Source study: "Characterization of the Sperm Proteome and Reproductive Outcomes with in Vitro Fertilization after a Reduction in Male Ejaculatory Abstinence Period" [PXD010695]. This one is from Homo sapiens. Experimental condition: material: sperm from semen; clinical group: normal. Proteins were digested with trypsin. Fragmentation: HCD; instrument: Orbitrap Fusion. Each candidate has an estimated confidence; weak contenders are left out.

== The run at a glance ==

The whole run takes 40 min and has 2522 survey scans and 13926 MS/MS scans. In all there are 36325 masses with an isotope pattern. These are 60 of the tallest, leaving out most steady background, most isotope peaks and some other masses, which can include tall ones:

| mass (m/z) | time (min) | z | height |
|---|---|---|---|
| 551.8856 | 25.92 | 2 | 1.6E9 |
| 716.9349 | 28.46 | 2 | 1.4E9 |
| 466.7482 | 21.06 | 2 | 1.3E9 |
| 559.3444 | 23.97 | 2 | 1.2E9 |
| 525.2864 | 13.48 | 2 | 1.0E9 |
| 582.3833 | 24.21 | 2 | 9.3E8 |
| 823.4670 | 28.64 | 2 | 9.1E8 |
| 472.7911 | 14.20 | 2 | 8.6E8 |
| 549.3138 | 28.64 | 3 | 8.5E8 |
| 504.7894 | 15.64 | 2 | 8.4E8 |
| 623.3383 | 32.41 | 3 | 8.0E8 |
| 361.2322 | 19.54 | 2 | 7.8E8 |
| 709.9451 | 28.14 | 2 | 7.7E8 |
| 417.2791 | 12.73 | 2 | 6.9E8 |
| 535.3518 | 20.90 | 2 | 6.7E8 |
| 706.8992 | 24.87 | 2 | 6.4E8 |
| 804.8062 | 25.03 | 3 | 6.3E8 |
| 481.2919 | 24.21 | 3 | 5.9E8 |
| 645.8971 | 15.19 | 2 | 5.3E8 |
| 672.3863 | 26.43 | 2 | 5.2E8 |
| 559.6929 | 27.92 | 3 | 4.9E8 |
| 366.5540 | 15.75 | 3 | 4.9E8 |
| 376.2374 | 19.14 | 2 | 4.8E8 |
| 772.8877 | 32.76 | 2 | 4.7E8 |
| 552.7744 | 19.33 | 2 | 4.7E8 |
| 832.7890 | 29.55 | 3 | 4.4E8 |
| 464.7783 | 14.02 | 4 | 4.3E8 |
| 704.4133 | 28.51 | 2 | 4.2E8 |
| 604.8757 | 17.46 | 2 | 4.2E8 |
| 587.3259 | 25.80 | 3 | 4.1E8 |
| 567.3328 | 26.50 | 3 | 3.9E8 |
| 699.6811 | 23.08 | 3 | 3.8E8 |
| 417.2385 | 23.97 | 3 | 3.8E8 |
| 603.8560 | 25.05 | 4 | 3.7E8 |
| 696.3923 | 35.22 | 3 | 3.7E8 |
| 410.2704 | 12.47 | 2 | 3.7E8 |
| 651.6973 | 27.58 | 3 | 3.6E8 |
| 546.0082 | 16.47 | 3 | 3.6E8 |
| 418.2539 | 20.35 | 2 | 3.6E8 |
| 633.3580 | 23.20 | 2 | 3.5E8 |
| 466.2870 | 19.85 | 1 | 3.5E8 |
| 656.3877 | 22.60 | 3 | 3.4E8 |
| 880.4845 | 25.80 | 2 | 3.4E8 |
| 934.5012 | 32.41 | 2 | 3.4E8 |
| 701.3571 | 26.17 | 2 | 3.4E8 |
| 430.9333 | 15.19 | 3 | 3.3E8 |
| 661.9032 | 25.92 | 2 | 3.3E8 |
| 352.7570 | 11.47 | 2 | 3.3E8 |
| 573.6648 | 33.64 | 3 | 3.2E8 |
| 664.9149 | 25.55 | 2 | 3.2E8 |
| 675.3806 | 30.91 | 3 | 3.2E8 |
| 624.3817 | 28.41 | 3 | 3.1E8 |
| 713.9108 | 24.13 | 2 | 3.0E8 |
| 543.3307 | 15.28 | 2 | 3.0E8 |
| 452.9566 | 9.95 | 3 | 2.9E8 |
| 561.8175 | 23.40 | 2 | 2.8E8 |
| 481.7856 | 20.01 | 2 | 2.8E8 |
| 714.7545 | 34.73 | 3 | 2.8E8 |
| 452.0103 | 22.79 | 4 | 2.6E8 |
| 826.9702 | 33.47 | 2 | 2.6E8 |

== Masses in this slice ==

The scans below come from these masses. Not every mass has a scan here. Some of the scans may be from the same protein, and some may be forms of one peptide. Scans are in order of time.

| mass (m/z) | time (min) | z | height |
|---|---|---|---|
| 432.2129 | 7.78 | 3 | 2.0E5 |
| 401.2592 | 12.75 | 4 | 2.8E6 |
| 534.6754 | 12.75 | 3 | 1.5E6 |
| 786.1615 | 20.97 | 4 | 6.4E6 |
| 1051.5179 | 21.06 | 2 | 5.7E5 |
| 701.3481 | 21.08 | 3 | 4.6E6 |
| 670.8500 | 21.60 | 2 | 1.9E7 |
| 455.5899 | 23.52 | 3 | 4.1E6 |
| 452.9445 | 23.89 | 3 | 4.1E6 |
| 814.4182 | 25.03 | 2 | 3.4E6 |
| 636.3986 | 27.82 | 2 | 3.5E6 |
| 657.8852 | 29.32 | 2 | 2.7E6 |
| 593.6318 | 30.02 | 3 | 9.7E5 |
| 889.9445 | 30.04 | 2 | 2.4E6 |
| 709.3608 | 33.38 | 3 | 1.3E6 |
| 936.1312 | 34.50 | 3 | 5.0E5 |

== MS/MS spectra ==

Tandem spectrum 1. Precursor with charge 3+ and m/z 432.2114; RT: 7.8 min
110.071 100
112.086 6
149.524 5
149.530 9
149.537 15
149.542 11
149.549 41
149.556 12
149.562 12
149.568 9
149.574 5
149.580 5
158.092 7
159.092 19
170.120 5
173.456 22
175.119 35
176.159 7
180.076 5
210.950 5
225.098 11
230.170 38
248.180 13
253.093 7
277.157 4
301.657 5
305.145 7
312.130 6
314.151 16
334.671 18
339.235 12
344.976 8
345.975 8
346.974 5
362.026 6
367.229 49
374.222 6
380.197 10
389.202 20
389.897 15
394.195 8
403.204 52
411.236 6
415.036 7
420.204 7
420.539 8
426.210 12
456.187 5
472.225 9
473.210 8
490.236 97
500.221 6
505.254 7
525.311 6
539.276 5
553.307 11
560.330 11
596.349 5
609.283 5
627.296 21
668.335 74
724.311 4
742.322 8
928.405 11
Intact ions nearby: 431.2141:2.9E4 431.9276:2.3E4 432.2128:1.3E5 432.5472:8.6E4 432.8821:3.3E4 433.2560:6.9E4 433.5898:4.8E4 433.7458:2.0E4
Rank 1: (tmt)-HWDHSGGNR 90%
Interpreted peaks:
- immonium H, 110.071
- immonium R-NH3, 112.086
- y1-NH3, 158.092
- immonium W, 159.092
- y1, 175.119
- int. HS, 225.098
- cleaved tag, 230.170
- int. DH, 253.093
- b2++, 277.157
- y6-H2O++, 305.145
- y6++, 314.151
- b3++, 334.671
- a1, 339.235
- b1, 367.229
- b4-H2O++, 394.195
- y4, 403.204
- parent-H2O+++, 426.210
- y8-NH3++, 456.187
- y5-H2O, 472.225
- y5-NH3, 473.210
- y5, 490.236
- a2, 525.311
- b2, 553.307
- y6-H2O, 609.283
- y6, 627.296
- b3, 668.335
- y7-H2O, 724.311
- y7, 742.322
- y8, 928.405

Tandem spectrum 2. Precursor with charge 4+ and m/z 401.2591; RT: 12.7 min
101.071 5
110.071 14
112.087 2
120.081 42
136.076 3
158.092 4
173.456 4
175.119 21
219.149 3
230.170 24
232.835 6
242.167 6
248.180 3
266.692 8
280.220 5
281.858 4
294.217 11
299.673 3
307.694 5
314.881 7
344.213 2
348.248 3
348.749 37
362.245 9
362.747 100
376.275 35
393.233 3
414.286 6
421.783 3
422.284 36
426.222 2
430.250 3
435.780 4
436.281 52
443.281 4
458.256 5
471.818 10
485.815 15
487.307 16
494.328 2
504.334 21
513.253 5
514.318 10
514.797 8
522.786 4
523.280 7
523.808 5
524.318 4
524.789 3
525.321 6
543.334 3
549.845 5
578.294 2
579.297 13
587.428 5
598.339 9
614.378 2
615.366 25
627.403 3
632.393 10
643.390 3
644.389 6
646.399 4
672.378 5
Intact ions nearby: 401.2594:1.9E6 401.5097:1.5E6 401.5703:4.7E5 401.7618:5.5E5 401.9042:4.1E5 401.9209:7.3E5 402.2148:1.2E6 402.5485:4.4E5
Rank 1: (tmt)-K(tmt)HFVQQK(tmt) 99%
Interpreted peaks:
- immonium Q, 101.071
- immonium H, 110.071
- immonium F, 120.081
- cleaved tag, 230.170
- b2+++, 242.167
- b1++, 294.217
- b2++, 362.747
- y1, 376.275
- b3++, 436.281
- b4++, 485.815
- y2-NH3, 487.307
- y2, 504.334
- b5++, 549.845
- b1, 587.428
- y3-H2O, 614.378
- y3-NH3, 615.366
- y3, 632.393

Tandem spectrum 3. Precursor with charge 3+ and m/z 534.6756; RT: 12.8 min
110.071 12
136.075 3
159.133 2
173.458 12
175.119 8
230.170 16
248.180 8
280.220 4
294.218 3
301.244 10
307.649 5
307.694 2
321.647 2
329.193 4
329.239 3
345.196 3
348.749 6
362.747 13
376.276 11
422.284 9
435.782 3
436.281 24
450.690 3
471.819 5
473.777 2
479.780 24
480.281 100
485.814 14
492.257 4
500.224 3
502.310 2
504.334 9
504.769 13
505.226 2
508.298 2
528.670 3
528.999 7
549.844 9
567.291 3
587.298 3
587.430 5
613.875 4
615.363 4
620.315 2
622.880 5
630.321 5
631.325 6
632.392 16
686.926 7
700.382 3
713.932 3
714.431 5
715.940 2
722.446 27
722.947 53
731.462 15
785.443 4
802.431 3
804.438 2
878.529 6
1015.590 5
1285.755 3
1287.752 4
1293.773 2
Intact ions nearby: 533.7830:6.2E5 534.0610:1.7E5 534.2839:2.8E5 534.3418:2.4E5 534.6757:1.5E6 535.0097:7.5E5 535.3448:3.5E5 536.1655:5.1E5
The same neutral mass as scan 2, in a different charge state and at about the same time. Shared peaks include that scan's b1++, b2++, b3++, b4++, b5++, y1, y2 and y3.
Rank 1: (tmt)-K(tmt)HFVQQK(tmt) 99%
Interpreted peaks:
- immonium H, 110.071
- cleaved tag, 230.170
- b1++, 294.218
- b2++, 362.747
- y1, 376.276
- b3++, 436.281
- b4++, 485.814
- y2, 504.334
- y6++, 508.298
- parent-H2O+++, 528.670
- parent-NH3+++, 528.999
- b5++, 549.844
- b1, 587.430
- b6++, 613.875
- y3-NH3, 615.363
- y3, 632.392
- y4-NH3, 714.431
- y4, 731.462
- y5, 878.529
- y6, 1015.590

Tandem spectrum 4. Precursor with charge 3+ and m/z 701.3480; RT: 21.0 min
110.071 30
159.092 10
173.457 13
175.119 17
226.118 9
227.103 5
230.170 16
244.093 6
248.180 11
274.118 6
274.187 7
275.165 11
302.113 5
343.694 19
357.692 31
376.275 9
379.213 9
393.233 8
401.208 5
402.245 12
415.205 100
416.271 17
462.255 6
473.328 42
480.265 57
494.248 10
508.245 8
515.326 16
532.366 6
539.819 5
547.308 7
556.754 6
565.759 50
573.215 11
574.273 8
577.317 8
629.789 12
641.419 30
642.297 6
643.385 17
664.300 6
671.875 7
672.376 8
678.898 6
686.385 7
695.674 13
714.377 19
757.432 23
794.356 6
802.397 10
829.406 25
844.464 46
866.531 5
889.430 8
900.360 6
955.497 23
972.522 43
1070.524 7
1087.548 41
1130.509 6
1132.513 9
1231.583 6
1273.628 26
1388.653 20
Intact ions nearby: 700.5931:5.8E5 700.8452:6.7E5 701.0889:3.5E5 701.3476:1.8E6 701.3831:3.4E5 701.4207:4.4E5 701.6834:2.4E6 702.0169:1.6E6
Rank 1: (tmt)-YSPHDWDQSNQLQVR 99%
Interpreted peaks:
- immonium H, 110.071
- immonium W, 159.092
- y1, 175.119
- cleaved tag, 230.170
- int. DQ, 244.093
- int. DW-CO, 274.118
- y2, 274.187
- int. DW, 302.113
- b4++, 357.692
- b1, 393.233
- y3, 402.245
- b5++, 415.205
- b2-H2O, 462.255
- b2, 480.265
- b6++, 508.245
- y4, 515.326
- b7-H2O++, 556.754
- b7++, 565.759
- b3, 577.317
- b8++, 629.789
- y5, 643.385
- b9-H2O++, 664.300
- a4, 686.385
- parent-NH3+++, 695.674
- b4, 714.377
- y6, 757.432
- b11++, 794.356
- b5, 829.406
- y7, 844.464
- y8-NH3, 955.497
- y8, 972.522
- y9-NH3, 1070.524
- y9, 1087.548
- b7, 1130.509
- y10, 1273.628
- y11, 1388.653

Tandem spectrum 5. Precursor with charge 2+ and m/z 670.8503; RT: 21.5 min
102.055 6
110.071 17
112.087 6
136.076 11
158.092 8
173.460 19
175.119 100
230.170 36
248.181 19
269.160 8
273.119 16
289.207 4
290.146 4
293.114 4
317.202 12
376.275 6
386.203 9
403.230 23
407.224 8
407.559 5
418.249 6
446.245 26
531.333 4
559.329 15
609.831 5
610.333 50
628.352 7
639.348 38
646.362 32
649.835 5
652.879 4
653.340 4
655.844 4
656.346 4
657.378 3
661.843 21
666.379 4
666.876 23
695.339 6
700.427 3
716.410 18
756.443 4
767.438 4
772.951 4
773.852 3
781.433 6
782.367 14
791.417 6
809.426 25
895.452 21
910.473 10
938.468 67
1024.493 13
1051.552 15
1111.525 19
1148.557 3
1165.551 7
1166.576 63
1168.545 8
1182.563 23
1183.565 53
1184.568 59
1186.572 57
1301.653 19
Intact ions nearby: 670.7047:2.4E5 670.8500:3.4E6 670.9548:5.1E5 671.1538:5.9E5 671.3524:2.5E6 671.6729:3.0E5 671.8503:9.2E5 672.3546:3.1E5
Rank 1: (tmt)-SELSYELDR 99%
Interpreted peaks:
- immonium E, 102.055
- immonium R-NH3, 112.087
- immonium Y, 136.076
- y1-NH3, 158.092
- y1, 175.119
- cleaved tag, 230.170
- y2-NH3, 273.119
- a1, 289.207
- y2, 290.146
- int. YE, 293.114
- b1, 317.202
- y3-NH3, 386.203
- y3, 403.230
- a2, 418.249
- b2, 446.245
- a3, 531.333
- b3, 559.329
- b4-H2O, 628.352
- b4, 646.362
- parent-H2O++, 661.843
- y5, 695.339
- a5, 781.433
- y6, 782.367
- b5-H2O, 791.417
- b5, 809.426
- y7, 895.452
- a6, 910.473
- b6, 938.468
- y8, 1024.493
- b7, 1051.552
- b8-H2O, 1148.557
- b8, 1166.576

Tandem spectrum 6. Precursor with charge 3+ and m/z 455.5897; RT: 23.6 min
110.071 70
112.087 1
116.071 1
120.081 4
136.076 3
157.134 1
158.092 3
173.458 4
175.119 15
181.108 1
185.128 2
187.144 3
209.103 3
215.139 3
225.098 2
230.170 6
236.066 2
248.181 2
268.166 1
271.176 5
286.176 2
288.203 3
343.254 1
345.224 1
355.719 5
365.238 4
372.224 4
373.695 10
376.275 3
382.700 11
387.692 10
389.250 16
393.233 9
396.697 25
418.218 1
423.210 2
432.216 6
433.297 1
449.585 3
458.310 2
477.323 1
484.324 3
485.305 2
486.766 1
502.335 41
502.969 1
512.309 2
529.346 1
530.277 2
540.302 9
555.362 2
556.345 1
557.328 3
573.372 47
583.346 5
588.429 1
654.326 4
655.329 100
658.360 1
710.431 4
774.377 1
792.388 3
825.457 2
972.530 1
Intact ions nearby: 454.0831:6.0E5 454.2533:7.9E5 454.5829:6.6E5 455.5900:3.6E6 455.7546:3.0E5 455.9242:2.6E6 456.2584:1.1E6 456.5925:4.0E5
Rank 1: (tmt)-YFDHALTLR 99%
Interpreted peaks:
- immonium H, 110.071
- immonium R-NH3, 112.087
- immonium F, 120.081
- immonium Y, 136.076
- int. AL-CO, 157.134
- y1-NH3, 158.092
- y1, 175.119
- int. HA-CO, 181.108
- int. AL, 185.128
- int. LT-CO, 187.144
- int. HA, 209.103
- int. LT, 215.139
- cleaved tag, 230.170
- int. ALT-H2O, 268.166
- y2-NH3, 271.176
- int. ALT, 286.176
- y2, 288.203
- y6++, 355.719
- a1, 365.238
- y3-NH3, 372.224
- b4-H2O++, 387.692
- y3, 389.250
- b1, 393.233
- b4++, 396.697
- b5-H2O++, 423.210
- b5++, 432.216
- parent-H2O+++, 449.585
- y4-H2O, 484.324
- y4-NH3, 485.305
- y8++, 486.766
- y4, 502.335
- a2, 512.309
- b7-H2O++, 530.277
- b2, 540.302
- y5-H2O, 555.362
- y5-NH3, 556.345
- y5, 573.372
- b3, 655.329
- y6, 710.431
- b4-H2O, 774.377
- b4, 792.388
- y7, 825.457
- y8, 972.530

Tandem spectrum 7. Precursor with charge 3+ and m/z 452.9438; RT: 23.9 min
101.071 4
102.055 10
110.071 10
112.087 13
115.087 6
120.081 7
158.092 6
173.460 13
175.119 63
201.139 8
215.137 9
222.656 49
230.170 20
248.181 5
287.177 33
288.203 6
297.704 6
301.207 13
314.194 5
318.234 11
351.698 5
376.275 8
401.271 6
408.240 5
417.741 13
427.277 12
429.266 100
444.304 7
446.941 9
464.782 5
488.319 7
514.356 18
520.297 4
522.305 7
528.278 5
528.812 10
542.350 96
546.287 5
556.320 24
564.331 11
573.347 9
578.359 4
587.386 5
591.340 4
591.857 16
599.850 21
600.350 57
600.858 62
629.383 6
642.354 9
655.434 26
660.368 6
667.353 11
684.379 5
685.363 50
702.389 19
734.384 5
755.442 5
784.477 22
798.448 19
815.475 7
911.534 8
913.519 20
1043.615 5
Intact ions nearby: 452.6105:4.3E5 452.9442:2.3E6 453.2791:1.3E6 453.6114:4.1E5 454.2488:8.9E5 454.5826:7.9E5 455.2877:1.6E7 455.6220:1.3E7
Rank 1: (tmt)-AQLLEELRR 99%
Interpreted peaks:
- immonium Q, 101.071
- immonium E, 102.055
- immonium R-NH3, 112.087
- y1-NH3, 158.092
- y1, 175.119
- y3++, 222.656
- cleaved tag, 230.170
- y4++, 287.177
- b1, 301.207
- y2-NH3, 314.194
- y5++, 351.698
- a2, 401.271
- y6++, 408.240
- y3-NH3, 427.277
- b2, 429.266
- y3, 444.304
- parent-H2O+++, 446.941
- y7++, 464.782
- a3, 514.356
- y8-NH3++, 520.297
- int. EELR, 528.278
- y8++, 528.812
- b3, 542.350
- y4-NH3, 556.320
- y4, 573.347
- b8++, 591.857
- b4, 655.434
- y5-H2O, 684.379
- y5-NH3, 685.363
- y5, 702.389
- b5, 784.477
- y6-NH3, 798.448
- y6, 815.475
- y7-NH3, 911.534
- b6, 913.519

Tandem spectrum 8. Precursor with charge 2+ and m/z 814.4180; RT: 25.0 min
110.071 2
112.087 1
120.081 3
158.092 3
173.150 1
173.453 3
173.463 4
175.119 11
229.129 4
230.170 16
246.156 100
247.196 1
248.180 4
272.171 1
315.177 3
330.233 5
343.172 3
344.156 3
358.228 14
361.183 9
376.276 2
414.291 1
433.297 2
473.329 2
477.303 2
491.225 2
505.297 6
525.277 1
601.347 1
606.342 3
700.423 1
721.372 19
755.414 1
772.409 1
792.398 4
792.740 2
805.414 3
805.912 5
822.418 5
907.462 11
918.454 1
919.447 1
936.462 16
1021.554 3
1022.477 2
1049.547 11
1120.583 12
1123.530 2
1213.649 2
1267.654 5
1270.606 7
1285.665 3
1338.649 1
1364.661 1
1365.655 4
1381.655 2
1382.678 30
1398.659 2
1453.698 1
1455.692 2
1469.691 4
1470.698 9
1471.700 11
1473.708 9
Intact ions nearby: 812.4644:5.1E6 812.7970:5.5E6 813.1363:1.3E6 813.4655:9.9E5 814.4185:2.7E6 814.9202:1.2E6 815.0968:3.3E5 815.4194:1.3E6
Rank 1: (tmt)-QFTDTNLAFN(deam)AR 99%
Interpreted peaks:
- immonium R-NH3, 112.087
- immonium F, 120.081
- y1-NH3, 158.092
- y1, 175.119
- y2-NH3, 229.129
- cleaved tag, 230.170
- y2, 246.156
- a1, 330.233
- y3-H2O, 343.172
- y3-NH3, 344.156
- b1, 358.228
- y3, 361.183
- a2, 477.303
- y4-NH3, 491.225
- b2, 505.297
- b3, 606.342
- b4, 721.372
- parent-H2O++, 805.414
- parent-H2O++ M+1, 805.912
- b5, 822.418
- y8, 907.462
- b6-H2O, 918.454
- b6, 936.462
- a7, 1021.554
- b7, 1049.547
- b8, 1120.583
- y10, 1123.530
- b9, 1267.654
- y11, 1270.606
- b10-H2O, 1364.661
- b10-NH3, 1365.655
- b10, 1382.678

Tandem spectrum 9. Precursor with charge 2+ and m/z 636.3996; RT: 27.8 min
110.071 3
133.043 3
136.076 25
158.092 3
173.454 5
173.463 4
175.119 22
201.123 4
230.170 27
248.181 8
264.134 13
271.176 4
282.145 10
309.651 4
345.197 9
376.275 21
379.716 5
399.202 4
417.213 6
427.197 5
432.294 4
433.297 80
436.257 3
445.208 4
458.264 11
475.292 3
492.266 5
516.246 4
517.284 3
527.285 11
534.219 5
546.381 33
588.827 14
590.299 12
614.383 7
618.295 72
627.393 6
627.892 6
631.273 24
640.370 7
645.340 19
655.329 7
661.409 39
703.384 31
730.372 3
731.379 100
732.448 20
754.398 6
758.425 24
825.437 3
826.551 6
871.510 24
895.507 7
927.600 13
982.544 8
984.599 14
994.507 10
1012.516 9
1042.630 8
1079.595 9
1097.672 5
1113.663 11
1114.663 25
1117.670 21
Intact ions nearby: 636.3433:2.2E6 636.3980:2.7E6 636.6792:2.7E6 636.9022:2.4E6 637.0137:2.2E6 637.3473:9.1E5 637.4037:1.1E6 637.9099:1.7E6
Rank 1: (tmt)-DTAQILLLR 99%
Interpreted peaks:
- y1-NH3, 158.092
- y1, 175.119
- cleaved tag, 230.170
- y2-NH3, 271.176
- b1, 345.197
- b3, 517.284
- parent-H2O++, 627.393
- parent-H2O++ M+1, 627.892
- b4, 645.340
- b5, 758.425
- y7, 826.551
- b6, 871.510
- y8, 927.600
- b7, 984.599
- b8, 1097.672

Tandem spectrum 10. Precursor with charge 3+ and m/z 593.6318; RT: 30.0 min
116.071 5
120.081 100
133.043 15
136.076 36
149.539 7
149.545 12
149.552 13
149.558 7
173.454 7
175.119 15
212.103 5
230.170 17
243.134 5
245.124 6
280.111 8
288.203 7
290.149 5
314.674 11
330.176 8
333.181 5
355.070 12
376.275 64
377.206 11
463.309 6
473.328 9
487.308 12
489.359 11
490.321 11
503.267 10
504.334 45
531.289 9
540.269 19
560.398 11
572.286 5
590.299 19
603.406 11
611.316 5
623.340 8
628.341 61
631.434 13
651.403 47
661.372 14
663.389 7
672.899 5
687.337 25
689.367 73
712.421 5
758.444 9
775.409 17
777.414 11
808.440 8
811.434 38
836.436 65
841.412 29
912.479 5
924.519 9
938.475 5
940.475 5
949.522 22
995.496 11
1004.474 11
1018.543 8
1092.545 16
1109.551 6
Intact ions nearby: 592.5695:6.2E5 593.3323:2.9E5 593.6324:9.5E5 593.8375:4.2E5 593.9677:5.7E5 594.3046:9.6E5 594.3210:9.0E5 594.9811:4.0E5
Rank 1: (tmt)-M(ox)YFPGYFPNELR 99%
Interpreted peaks:
- immonium F, 120.081
- immonium Y, 136.076
- y1, 175.119
- cleaved tag, 230.170
- y2, 288.203
- y5++, 314.674
- b1, 377.206
- y4, 531.289
- b2, 540.269
- y5-NH3, 611.316
- b3-CH4SO, 623.340
- y5, 628.341
- b3, 687.337
- y6, 775.409
- b5-CH4SO, 777.414
- b5, 841.412
- y7, 938.475
- b6-CH4SO, 940.475
- y8, 995.496
- b6, 1004.474
- y9, 1092.545

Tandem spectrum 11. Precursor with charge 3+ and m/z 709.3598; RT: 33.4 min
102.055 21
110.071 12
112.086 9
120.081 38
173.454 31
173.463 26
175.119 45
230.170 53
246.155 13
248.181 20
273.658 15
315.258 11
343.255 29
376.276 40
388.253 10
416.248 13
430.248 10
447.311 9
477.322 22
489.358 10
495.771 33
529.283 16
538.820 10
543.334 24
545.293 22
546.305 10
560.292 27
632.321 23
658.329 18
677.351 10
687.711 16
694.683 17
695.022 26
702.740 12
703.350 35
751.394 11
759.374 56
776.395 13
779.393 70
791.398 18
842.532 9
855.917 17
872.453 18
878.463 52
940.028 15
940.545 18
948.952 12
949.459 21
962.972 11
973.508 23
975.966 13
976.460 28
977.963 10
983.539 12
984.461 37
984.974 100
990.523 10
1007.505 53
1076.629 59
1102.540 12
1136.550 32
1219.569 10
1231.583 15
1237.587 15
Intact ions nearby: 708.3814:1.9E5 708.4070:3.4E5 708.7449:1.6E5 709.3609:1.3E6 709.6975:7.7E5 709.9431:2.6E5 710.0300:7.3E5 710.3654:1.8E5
Rank 1: (tmt)-WESFVEETLTETNRR 90%
Interpreted peaks:
- immonium E, 102.055
- immonium R-NH3, 112.086
- immonium F, 120.081
- y1, 175.119
- cleaved tag, 230.170
- y4++, 273.658
- a1, 388.253
- b1, 416.248
- y8++, 495.771
- y4-NH3, 529.283
- b2, 545.293
- y4, 546.305
- y9++, 560.292
- b3, 632.321
- y5-NH3, 658.329
- parent-H2O+++, 703.350
- a4, 751.394
- y6-NH3, 759.374
- y6, 776.395
- b4, 779.393
- y13++, 791.398
- y14++, 855.917
- y7-NH3, 872.453
- b5, 878.463
- y8-NH3, 973.508
- y8, 990.523
- b6, 1007.505
- y9-NH3, 1102.540
- b7, 1136.550
- b8-H2O, 1219.569
- y10-NH3, 1231.583
- b8, 1237.587

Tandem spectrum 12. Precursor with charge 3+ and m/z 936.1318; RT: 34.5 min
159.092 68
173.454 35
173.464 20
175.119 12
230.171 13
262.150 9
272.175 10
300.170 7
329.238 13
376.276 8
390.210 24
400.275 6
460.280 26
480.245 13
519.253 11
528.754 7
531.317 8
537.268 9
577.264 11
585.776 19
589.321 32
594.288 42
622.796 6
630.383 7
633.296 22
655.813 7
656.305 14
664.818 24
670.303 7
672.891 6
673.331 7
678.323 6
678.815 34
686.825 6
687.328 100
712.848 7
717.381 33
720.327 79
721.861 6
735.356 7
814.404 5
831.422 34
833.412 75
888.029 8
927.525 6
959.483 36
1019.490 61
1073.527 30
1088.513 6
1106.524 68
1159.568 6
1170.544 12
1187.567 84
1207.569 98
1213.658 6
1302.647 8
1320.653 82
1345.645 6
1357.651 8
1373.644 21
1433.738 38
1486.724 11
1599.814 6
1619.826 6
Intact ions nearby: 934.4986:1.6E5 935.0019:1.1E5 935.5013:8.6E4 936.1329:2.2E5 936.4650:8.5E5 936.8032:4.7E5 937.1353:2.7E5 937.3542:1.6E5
Rank 1: (tmt)-VMEQNQNNWLLTSWISNEGASR 99%
Interpreted peaks:
- immonium W, 159.092
- y1, 175.119
- cleaved tag, 230.171
- y2, 262.150
- int. WL-CO, 272.175
- int. WL, 300.170
- b1, 329.238
- y4, 390.210
- b2, 460.280
- y5, 519.253
- b3, 589.321
- y6, 633.296
- b4, 717.381
- y7, 720.327
- b5-NH3, 814.404
- b5, 831.422
- y8, 833.412
- b6, 959.483
- y9, 1019.490
- b7, 1073.527
- y10-H2O, 1088.513
- y10, 1106.524
- a8, 1159.568
- b8-NH3, 1170.544
- b8, 1187.567
- y11, 1207.569
- y12-H2O, 1302.647
- y12, 1320.653
- a9, 1345.645
- b9, 1373.644
- y13, 1433.738
- b10, 1486.724
- b11, 1599.814
- y14, 1619.826

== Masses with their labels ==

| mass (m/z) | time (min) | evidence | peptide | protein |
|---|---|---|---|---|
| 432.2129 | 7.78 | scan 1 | (tmt)-HWDHSGGNR | PNKD |
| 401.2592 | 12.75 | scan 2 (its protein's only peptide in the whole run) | (tmt)-K(tmt)HFVQQK(tmt) | PIP4K2C (rests on one peptide) |
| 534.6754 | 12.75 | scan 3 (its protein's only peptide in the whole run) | (tmt)-K(tmt)HFVQQK(tmt) | PIP4K2C (rests on one peptide) |
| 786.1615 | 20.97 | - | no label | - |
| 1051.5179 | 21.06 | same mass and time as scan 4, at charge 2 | (tmt)-YSPHDWDQSNQLQVR | TEKT5 |
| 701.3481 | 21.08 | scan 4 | (tmt)-YSPHDWDQSNQLQVR | TEKT5 |
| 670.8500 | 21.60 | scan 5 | (tmt)-SELSYELDR | TEKT5 |
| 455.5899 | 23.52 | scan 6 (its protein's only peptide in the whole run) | (tmt)-YFDHALTLR | FAM91A1 (rests on one peptide) |
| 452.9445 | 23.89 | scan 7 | (tmt)-AQLLEELRR | PNKD |
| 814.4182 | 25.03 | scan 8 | (tmt)-QFTDTNLAFN(deam)AR | TEKT5 |
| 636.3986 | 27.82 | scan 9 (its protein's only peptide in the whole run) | (tmt)-DTAQILLLR | HACE1 (rests on one peptide) |
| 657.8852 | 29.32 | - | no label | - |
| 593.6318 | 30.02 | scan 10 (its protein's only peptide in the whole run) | (tmt)-M(ox)YFPGYFPNELR | IZUMO4 (rests on one peptide) |
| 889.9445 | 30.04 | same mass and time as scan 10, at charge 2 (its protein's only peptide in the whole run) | (tmt)-M(ox)YFPGYFPNELR | IZUMO4 (rests on one peptide) |
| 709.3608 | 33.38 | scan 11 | (tmt)-WESFVEETLTETNRR | PPP6R2 |
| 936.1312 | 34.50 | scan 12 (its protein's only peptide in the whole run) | (tmt)-VMEQNQNNWLLTSWISNEGASR | EPHA5 (rests on one peptide) |

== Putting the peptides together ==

- Scans 1 and 7: 2 peptides of Probable thioesterase PNKD (PNKD, Q8N490). These scans cover residues 174-182 and 369-377 of its 385 residues.
- Scans 4, 5 and 8: 3 peptides of Tektin-5 (TEKT5, Q96M29). These scans cover residues 89-103, 153-161 and 334-345 of its 485 residues.